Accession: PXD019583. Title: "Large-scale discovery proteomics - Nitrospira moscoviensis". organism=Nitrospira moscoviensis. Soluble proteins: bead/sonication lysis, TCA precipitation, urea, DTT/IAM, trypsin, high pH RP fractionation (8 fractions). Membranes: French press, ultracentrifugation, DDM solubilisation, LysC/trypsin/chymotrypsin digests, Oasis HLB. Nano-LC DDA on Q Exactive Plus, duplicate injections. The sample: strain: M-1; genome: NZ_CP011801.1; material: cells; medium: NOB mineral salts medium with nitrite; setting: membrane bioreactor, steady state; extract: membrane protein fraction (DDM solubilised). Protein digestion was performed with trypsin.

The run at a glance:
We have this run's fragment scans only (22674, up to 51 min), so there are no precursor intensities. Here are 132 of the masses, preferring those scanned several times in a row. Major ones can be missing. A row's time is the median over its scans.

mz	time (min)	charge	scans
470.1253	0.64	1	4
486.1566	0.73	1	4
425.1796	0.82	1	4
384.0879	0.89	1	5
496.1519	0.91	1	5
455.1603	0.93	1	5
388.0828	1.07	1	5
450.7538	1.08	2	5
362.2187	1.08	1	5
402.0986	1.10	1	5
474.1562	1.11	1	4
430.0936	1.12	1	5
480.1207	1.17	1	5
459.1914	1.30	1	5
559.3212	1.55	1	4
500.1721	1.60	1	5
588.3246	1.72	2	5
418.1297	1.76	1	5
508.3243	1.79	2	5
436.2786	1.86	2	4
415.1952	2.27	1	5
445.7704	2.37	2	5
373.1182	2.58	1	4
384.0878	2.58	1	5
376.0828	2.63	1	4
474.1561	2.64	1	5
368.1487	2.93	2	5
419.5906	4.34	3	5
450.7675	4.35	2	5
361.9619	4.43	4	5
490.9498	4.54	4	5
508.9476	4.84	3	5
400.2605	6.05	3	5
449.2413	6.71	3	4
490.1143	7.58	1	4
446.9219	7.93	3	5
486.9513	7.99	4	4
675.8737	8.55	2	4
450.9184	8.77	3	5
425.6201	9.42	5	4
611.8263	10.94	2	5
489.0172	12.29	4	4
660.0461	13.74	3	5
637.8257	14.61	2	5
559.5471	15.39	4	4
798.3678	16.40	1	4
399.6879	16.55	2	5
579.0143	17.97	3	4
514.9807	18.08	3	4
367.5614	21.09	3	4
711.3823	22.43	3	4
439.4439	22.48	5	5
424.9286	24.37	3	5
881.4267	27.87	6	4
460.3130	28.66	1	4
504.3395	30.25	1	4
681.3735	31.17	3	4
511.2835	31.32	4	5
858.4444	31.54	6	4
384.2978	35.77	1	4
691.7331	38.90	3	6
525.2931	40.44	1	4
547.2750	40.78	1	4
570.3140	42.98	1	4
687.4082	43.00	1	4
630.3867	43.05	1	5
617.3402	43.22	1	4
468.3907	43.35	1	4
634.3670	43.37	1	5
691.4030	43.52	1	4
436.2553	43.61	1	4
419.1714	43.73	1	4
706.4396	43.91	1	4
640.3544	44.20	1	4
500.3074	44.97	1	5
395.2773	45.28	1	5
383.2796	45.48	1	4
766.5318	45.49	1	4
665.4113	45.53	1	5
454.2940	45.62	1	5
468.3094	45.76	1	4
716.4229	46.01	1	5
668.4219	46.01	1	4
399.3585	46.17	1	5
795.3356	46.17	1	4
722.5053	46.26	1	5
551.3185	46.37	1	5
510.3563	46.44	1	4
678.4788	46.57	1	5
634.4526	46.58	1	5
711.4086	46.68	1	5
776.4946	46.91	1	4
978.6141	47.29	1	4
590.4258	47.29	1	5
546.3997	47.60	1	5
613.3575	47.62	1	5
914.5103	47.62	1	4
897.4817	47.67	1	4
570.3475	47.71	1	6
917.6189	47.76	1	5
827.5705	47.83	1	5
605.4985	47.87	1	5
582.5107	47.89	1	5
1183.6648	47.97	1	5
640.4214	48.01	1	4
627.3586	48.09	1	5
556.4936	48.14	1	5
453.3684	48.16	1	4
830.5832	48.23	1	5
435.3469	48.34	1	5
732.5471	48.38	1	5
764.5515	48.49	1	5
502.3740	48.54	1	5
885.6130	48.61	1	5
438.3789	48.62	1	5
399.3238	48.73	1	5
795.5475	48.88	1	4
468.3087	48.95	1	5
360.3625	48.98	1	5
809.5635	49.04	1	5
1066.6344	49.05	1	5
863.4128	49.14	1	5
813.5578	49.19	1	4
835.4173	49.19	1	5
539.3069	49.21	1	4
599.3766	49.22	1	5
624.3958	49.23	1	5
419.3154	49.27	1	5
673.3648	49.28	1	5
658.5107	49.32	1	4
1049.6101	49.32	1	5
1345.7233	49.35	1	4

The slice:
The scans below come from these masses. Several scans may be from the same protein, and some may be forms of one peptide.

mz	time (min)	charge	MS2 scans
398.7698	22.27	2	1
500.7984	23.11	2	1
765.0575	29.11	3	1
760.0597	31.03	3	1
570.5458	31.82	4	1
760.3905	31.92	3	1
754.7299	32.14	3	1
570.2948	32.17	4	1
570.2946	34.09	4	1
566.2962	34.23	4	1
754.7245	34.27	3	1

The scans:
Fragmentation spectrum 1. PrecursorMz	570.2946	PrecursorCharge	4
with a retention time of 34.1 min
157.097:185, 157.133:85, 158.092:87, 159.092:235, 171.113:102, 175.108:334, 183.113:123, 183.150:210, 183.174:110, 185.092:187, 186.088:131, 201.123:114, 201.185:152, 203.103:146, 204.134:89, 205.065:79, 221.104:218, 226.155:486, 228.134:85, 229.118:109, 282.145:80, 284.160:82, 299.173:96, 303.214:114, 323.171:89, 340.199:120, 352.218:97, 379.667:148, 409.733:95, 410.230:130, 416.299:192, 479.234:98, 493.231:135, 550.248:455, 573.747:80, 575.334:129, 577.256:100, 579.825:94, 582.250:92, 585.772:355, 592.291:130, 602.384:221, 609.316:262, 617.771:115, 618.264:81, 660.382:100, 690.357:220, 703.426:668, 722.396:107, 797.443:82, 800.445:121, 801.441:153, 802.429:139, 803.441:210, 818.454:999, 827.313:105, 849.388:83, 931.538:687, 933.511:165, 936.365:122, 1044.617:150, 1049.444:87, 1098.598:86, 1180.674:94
Fragment assignments:
  303.21 y2
  416.30 y3
  602.38 y4
  703.43 y5
  352.22 y5^2
  818.45 y6
  409.73 y6^2
  931.54 y7
  1044.62 y8
  205.07 b2
  936.37 b9
  1049.44 b10
  582.25 b11^2
  617.77 b12^2
  800.45 y6-H2O
  573.75 b11-NH3^2
  228.13 int. GGI
  299.17 int. INA
  159.09 W immonium
Sequences that fit:
- M[+15.9949]GNTRMN[+0.9840]GGINALLDTWIRK	0.70
- MGNTRM[+15.9949]N[+0.9840]GGINALLDTWIRK	0.10
- M[+15.9949]GN[+0.9840]TRMNGGINALLDTWIRK	0.10
Positional isomers that this scan does not fully resolve.
From: Putative Nitrite oxidoreductase, alpha subunit (NITMOv2_4538, A0A0K2GJY5)

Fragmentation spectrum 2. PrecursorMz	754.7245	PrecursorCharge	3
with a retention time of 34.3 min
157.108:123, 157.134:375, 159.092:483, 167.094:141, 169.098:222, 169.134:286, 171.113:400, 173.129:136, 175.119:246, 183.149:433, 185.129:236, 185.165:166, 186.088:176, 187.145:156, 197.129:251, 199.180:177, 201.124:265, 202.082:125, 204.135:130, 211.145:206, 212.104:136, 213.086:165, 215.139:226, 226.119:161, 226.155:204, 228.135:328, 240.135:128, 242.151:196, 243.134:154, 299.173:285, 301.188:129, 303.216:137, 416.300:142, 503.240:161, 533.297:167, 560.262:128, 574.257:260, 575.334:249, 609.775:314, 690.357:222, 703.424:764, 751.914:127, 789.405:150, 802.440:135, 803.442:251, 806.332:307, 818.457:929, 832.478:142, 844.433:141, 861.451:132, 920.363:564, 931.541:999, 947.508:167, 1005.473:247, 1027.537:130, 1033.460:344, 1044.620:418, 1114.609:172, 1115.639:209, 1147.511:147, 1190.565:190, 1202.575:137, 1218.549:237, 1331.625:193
Fragment assignments:
  303.22 y2
  416.30 y3
  703.42 y5
  818.46 y6
  931.54 y7
  1044.62 y8
  560.26 b5
  806.33 b7
  1033.46 b10
  1147.51 b11
  574.26 b11^2
  1218.55 b12
  609.78 b12^2
  1331.63 b13
  157.13 int. AL-CO
  171.11 int. GI
  185.13 int. AL
  186.09 int. NA
  228.14 int. IN
  299.17 int. INA
  503.24 int. NTRM
  159.09 W immonium
Sequences that fit:
- MGNTRMN[+0.9840]GGINALLDTWIRK	0.90
From: Putative Nitrite oxidoreductase, alpha subunit (NITMOv2_4538, A0A0K2GJY5)

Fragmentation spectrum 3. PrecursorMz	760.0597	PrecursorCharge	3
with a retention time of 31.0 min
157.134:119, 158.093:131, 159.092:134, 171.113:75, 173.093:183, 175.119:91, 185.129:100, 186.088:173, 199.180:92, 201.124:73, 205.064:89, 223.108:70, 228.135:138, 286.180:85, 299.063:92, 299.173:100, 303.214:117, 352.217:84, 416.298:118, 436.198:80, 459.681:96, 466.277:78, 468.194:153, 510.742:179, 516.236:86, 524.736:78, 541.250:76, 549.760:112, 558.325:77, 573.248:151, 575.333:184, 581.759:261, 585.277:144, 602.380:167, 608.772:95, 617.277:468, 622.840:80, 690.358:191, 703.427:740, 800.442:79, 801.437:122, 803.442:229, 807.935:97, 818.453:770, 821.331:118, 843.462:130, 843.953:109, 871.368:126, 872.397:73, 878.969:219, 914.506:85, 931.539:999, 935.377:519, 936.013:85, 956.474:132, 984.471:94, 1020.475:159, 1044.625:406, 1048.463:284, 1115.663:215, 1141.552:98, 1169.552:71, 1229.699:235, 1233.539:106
Fragment assignments:
  303.21 y2
  416.30 y3
  602.38 y4
  703.43 y5
  352.22 y5^2
  818.45 y6
  931.54 y7
  466.28 y7^2
  1044.63 y8
  1115.66 y9
  558.33 y9^2
  1229.70 y10
  205.06 b2
  821.33 b7
  935.38 b9
  468.19 b9^2
  1048.46 b10
  524.74 b10^2
  581.76 b11^2
  1233.54 b12
  617.28 b12^2
  800.44 y6-H2O
  914.51 y7-NH3
  459.68 b9-NH3^2
  984.47 b10-CH4SO
  573.25 b11-NH3^2
  1169.55 b12-CH4SO
  608.77 b12-NH3^2
  1020.48 a10
  157.13 int. AL-CO
  158.09 int. NA-CO
  171.11 int. GI
  185.13 int. AL
  186.09 int. NA
  228.14 int. IN
  299.17 int. INA
  159.09 W immonium
Sequences that fit:
- M[+15.9949]GNTRMNGGINALLDTWIRK picked at isotope +1	0.80
- MGNTRM[+15.9949]NGGINALLDTWIRK picked at isotope +1	0.15
Positional isomers that this scan does not fully resolve.
From: Putative Nitrite oxidoreductase, alpha subunit (NITMOv2_4538, A0A0K2GJY5)

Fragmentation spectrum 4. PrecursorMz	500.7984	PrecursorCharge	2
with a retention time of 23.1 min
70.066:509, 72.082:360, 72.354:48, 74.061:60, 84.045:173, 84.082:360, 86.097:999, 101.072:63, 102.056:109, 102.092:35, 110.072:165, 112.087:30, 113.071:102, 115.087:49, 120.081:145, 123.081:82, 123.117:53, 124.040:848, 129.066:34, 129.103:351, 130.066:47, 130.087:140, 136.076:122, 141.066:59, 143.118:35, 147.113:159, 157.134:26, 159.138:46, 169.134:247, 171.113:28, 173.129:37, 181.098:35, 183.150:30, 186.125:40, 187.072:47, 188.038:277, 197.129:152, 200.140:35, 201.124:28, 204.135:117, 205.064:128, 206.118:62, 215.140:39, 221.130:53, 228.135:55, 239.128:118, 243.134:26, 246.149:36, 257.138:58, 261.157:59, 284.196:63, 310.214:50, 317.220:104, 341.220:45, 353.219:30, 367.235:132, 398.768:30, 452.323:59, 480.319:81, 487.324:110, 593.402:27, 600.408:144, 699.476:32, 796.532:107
Fragment assignments:
  147.11 y1
  204.14 y2
  317.22 y3
  487.32 y5
  600.41 y6
  699.48 y7
  796.53 y8
  398.77 y8^2
  205.06 b2
  129.10 y1-H2O
  130.09 y1-NH3
  186.13 y2-H2O
  141.07 b2-CH4SO
  284.20 int. LGI
  310.21 int. PVL
  341.22 int. GILG
  367.24 int. PVLG
  480.32 int. PVLGI
  593.40 int. PVLGIL
  70.07 P immonium
  72.08 V immonium
  84.08 K-NH3 immonium
  86.10 L/I immonium
Sequences that fit:
- GM[+15.9949]PVLGILGK	0.99
From: Putative Nitrite oxidoreductase, alpha subunit (NITMOv2_4538, A0A0K2GJY5)

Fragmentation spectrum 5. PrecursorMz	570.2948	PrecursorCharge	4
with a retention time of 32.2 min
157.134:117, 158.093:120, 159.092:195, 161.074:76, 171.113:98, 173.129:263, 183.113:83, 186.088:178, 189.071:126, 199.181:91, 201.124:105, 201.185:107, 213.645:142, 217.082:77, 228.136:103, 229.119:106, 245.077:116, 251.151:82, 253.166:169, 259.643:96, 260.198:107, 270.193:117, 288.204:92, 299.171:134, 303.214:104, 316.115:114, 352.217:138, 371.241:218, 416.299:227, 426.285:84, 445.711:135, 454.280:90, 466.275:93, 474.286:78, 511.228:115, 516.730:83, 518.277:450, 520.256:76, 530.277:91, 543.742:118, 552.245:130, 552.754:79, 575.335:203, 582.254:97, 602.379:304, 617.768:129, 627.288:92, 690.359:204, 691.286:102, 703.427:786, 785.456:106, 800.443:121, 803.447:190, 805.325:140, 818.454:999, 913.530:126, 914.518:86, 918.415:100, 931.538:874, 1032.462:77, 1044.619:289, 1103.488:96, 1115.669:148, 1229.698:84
Against scan 2, the neutral mass is about 16.00 Da heavier. Recurring here: scan 2's y2, y3, y5, y6, y7 and y8. Shifted by that mass, divided by the ion's charge: scan 2's b11^2 to 582.25, b12^2 to 617.77.
Fragment assignments:
  303.21 y2
  416.30 y3
  602.38 y4
  703.43 y5
  352.22 y5^2
  818.45 y6
  931.54 y7
  466.28 y7^2
  1044.62 y8
  1115.67 y9
  1229.70 y10
  189.07 b2
  582.25 b11^2
  617.77 b12^2
  800.44 y6-H2O
  913.53 y7-H2O
  914.52 y7-NH3
  161.07 a2
  158.09 int. NA-CO
  171.11 int. GI
  186.09 int. NA
  201.12 int. LD-CO
  217.08 int. DT
  228.14 int. IN
  229.12 int. LD
  270.19 int. IR
  299.17 int. INA
  159.09 W immonium
Sequences that fit:
- MGNTRM[+15.9949]N[+0.9840]GGINALLDTWIRK	0.80
- MGN[+0.9840]TRM[+15.9949]NGGINALLDTWIRK	0.10
Positional isomers that this scan does not fully resolve.
From: Putative Nitrite oxidoreductase, alpha subunit (NITMOv2_4538, A0A0K2GJY5)

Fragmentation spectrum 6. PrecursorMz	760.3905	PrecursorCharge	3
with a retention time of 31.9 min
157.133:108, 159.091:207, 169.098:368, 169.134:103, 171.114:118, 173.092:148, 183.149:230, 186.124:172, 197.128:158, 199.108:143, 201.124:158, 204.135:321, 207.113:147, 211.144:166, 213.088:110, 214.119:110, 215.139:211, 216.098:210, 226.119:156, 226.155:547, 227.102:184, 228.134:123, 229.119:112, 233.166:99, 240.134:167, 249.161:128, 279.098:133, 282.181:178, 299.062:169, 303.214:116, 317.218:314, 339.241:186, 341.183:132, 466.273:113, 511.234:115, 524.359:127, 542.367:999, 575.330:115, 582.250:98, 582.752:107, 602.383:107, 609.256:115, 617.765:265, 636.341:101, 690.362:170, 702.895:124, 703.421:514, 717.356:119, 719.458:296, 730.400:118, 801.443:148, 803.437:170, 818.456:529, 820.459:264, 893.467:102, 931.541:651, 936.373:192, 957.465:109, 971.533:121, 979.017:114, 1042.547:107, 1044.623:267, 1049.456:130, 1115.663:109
Fragment assignments:
  303.21 y2
  602.38 y4
  703.42 y5
  818.46 y6
  931.54 y7
  466.27 y7^2
  1044.62 y8
  1115.66 y9
  936.37 b9
  1049.46 b10
  582.25 b11^2
  617.77 b12^2
  971.53 y17-H2O^2
  609.26 b12-NH3^2
  228.13 int. GGI
  159.09 W immonium
  582.75 b11^2 isotope
Sequences that fit:
- M[+15.9949]GNTRMN[+0.9840]GGINALLDTWIRK picked at isotope +1	0.75
- M[+15.9949]GN[+0.9840]TRMNGGINALLDTWIRK picked at isotope +1	0.15
From: Putative Nitrite oxidoreductase, alpha subunit (NITMOv2_4538, A0A0K2GJY5)

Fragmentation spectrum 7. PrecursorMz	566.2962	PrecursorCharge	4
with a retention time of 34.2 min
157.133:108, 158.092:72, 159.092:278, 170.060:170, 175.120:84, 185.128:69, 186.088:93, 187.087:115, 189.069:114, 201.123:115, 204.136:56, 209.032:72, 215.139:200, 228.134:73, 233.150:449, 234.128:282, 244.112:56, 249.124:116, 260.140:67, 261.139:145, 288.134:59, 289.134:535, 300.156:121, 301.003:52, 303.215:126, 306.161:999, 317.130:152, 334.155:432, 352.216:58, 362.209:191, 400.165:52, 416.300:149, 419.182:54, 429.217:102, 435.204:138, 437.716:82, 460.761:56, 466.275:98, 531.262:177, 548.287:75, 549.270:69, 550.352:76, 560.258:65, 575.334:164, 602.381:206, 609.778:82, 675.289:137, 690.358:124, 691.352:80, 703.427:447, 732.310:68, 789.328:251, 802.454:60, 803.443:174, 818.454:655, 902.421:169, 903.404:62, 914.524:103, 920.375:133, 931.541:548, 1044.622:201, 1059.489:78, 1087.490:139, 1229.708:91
The same neutral mass as scan 2, at another charge and at about the same time. Shared peaks include scan 2's b5, b12^2, y2, y3, y5, y6, y7 and y8.
Fragment assignments:
  303.22 y2
  416.30 y3
  602.38 y4
  703.43 y5
  352.22 y5^2
  818.45 y6
  931.54 y7
  466.28 y7^2
  1044.62 y8
  1229.71 y10
  189.07 b2
  560.26 b5
  920.38 b9
  609.78 b12^2
  914.52 y7-NH3
  228.13 int. GGI
  159.09 W immonium
Sequences that fit:
- MGNTRMN[+0.9840]GGINALLDTWIRK	0.85
- MGN[+0.9840]TRMNGGINALLDTWIRK	0.05
From: Putative Nitrite oxidoreductase, alpha subunit (NITMOv2_4538, A0A0K2GJY5)

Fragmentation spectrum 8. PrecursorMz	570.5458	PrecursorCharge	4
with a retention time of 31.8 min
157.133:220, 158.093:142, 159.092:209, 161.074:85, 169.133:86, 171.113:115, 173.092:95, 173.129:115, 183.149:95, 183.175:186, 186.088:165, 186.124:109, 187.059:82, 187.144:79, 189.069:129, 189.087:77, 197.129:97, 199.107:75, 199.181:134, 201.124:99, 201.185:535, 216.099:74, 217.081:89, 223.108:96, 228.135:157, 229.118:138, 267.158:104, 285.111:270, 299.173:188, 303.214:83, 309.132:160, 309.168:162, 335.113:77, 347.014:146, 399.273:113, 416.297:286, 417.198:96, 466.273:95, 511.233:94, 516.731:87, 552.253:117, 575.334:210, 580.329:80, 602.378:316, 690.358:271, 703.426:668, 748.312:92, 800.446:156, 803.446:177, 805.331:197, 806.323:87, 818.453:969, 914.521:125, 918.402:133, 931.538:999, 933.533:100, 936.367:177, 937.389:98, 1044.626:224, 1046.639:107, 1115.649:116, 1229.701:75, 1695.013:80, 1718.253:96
Fragment assignments:
  303.21 y2
  416.30 y3
  602.38 y4
  703.43 y5
  818.45 y6
  931.54 y7
  466.27 y7^2
  1044.63 y8
  1115.65 y9
  1229.70 y10
  189.07 b2
  936.37 b9
  399.27 y3-NH3
  800.45 y6-H2O
  161.07 a2
  158.09 int. NA-CO
  171.11 int. GI
  186.09 int. NA
  189.09 int. DT-CO
  201.12 int. LD-CO
  216.10 int. NT
  217.08 int. DT
  228.14 int. IN
  229.12 int. LD
  299.17 int. INA
  159.09 W immonium
Sequences that fit:
- MGNTRM[+15.9949]N[+0.9840]GGINALLDTWIRK picked at isotope +1	0.75
- MGN[+0.9840]TRM[+15.9949]NGGINALLDTWIRK picked at isotope +1	0.10
From: Putative Nitrite oxidoreductase, alpha subunit (NITMOv2_4538, A0A0K2GJY5)

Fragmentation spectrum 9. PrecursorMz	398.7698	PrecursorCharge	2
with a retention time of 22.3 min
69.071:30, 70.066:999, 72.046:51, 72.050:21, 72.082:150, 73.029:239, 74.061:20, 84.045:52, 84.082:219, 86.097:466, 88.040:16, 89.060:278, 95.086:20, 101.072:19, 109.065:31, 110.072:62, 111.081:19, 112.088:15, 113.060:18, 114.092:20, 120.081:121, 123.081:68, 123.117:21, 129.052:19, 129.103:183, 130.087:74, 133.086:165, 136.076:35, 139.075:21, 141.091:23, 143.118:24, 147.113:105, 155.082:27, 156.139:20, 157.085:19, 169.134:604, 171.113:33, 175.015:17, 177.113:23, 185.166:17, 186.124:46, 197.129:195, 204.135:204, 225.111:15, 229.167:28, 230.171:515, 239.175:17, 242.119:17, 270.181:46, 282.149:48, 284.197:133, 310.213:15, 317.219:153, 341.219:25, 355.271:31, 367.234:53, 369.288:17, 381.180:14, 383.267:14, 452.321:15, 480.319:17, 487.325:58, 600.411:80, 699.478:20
Against scan 4, this peptide measures about 204.06 Da lighter. Recurring here: scan 4's y1, y2, y3, y5, y6 and y7.
Fragment assignments:
  147.11 y1
  204.14 y2
  317.22 y3
  487.33 y5
  600.41 y6
  699.48 y7
  197.13 b2
  310.21 b3
  367.23 b4
  480.32 b5
  129.10 y1-H2O
  130.09 y1-NH3
  186.12 y2-H2O
  169.13 a2
  452.32 a5
  143.12 int. LG-CO
  171.11 int. LG
  270.18 int. VLG
  284.20 int. LGI
  341.22 int. GILG
  383.27 int. VLGI
  70.07 P immonium
  72.08 V immonium
  84.08 K-NH3 immonium
  86.10 L/I immonium
Sequences that fit:
- PVLGILGK	0.99
From: Putative Nitrite oxidoreductase, alpha subunit (NITMOv2_4538, A0A0K2GJY5)

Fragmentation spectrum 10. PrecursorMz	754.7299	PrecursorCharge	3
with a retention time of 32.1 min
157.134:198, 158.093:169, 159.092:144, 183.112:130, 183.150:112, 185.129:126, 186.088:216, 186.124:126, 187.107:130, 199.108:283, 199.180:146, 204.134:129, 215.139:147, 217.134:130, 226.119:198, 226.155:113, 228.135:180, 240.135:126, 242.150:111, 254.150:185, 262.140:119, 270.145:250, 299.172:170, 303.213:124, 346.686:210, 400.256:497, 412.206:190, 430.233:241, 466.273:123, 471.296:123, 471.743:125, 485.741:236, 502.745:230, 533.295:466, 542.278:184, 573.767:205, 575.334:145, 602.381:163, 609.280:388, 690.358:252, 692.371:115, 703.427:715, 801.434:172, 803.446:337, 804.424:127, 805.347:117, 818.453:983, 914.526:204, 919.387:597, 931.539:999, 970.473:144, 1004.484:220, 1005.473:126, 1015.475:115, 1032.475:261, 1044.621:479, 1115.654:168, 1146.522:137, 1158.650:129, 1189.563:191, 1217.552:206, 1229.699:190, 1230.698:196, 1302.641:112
Fragment assignments:
  303.21 y2
  602.38 y4
  703.43 y5
  818.45 y6
  931.54 y7
  466.27 y7^2
  1044.62 y8
  1115.65 y9
  1229.70 y10
  805.35 b7
  919.39 b9
  1032.48 b10
  1146.52 b11
  573.77 b11^2
  1217.55 b12
  609.28 b12^2
  801.43 y6-NH3
  1004.48 a10
  1189.56 a12
  157.13 int. AL-CO
  158.09 int. NA-CO
  185.13 int. AL
  186.09 int. NA
  228.14 int. IN
  299.17 int. INA
  159.09 W immonium
  1230.70 y10 isotope
Sequences that fit:
- MGNTRMNGGINALLDTWIRK picked at isotope +1	0.99
From: Putative Nitrite oxidoreductase, alpha subunit (NITMOv2_4538, A0A0K2GJY5)

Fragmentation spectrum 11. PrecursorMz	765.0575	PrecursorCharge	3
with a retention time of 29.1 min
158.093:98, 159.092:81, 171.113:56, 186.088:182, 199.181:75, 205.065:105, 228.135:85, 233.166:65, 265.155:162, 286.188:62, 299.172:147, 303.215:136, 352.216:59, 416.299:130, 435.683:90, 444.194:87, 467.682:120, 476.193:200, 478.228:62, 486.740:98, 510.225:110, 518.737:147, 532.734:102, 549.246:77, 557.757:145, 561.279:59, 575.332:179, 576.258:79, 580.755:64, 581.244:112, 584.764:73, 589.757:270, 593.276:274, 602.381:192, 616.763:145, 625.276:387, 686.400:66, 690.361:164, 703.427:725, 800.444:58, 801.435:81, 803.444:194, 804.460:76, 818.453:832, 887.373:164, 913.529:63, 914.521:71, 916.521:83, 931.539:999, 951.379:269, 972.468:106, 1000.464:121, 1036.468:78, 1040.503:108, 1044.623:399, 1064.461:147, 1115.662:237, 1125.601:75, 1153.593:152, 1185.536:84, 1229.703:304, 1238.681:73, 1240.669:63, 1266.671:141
Relative to scan 7, the neutral mass is about 30.99 Da heavier. Recurring here: that scan's y3, y4, y5, y5^2, y6, y7, y8 and y10. Shifted by that mass, divided by the ion's charge: scan 7's b9 to 951.38, b12^2 to 625.28.
Fragment assignments:
  303.22 y2
  416.30 y3
  602.38 y4
  703.43 y5
  352.22 y5^2
  818.45 y6
  931.54 y7
  1044.62 y8
  1115.66 y9
  1229.70 y10
  205.07 b2
  576.26 b5
  951.38 b9
  476.19 b9^2
  1064.46 b10
  532.73 b10^2
  589.76 b11^2
  625.28 b12^2
  286.19 y2-NH3
  686.40 y5-NH3
  800.44 y6-H2O
  801.44 y6-NH3
  913.53 y7-H2O
  467.68 b9-NH3^2
  1000.46 b10-CH4SO
  580.76 b11-H2O^2
  581.24 b11-NH3^2
  616.76 b12-NH3^2
  1036.47 a10
  158.09 int. NA-CO
  171.11 int. GI
  186.09 int. NA
  228.14 int. IN
  299.17 int. INA
  159.09 W immonium
Sequences that fit:
- M[+15.9949]GNTRM[+15.9949]NGGINALLDTWIRK	0.99
From: Putative Nitrite oxidoreductase, alpha subunit (NITMOv2_4538, A0A0K2GJY5)

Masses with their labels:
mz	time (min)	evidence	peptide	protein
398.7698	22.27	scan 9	PVLGILGK	Putative Nitrite oxidoreductase, alpha subunit (A0A0K2GJY5)
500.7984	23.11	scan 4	GM[+15.9949]PVLGILGK	Putative Nitrite oxidoreductase, alpha subunit (A0A0K2GJY5)
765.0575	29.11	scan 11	M[+15.9949]GNTRM[+15.9949]NGGINALLDTWIRK	Putative Nitrite oxidoreductase, alpha subunit (A0A0K2GJY5)
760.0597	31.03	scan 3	M[+15.9949]GNTRMNGGINALLDTWIRK picked at isotope +1 (site uncertain)	Putative Nitrite oxidoreductase, alpha subunit (A0A0K2GJY5)
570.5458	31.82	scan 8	MGNTRM[+15.9949]N[+0.9840]GGINALLDTWIRK picked at isotope +1 (uncertain)	Putative Nitrite oxidoreductase, alpha subunit (A0A0K2GJY5)
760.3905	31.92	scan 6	M[+15.9949]GNTRMN[+0.9840]GGINALLDTWIRK picked at isotope +1 (uncertain)	Putative Nitrite oxidoreductase, alpha subunit (A0A0K2GJY5)
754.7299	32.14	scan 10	MGNTRMNGGINALLDTWIRK picked at isotope +1	Putative Nitrite oxidoreductase, alpha subunit (A0A0K2GJY5)
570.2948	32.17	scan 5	MGNTRM[+15.9949]N[+0.9840]GGINALLDTWIRK (site uncertain)	Putative Nitrite oxidoreductase, alpha subunit (A0A0K2GJY5)
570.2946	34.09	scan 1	M[+15.9949]GNTRMN[+0.9840]GGINALLDTWIRK (site uncertain)	Putative Nitrite oxidoreductase, alpha subunit (A0A0K2GJY5)
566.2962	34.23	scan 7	MGNTRMN[+0.9840]GGINALLDTWIRK	Putative Nitrite oxidoreductase, alpha subunit (A0A0K2GJY5)
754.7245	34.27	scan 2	MGNTRMN[+0.9840]GGINALLDTWIRK	Putative Nitrite oxidoreductase, alpha subunit (A0A0K2GJY5)

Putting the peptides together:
- Scans 1, 2, 3, 4, 5, 6, 7, 8, 9, 10 and 11: 3 peptides of Putative Nitrite oxidoreductase, alpha subunit (NITMOv2_4538, A0A0K2GJY5). These scans cover residues 227-256 of its 1145 residues.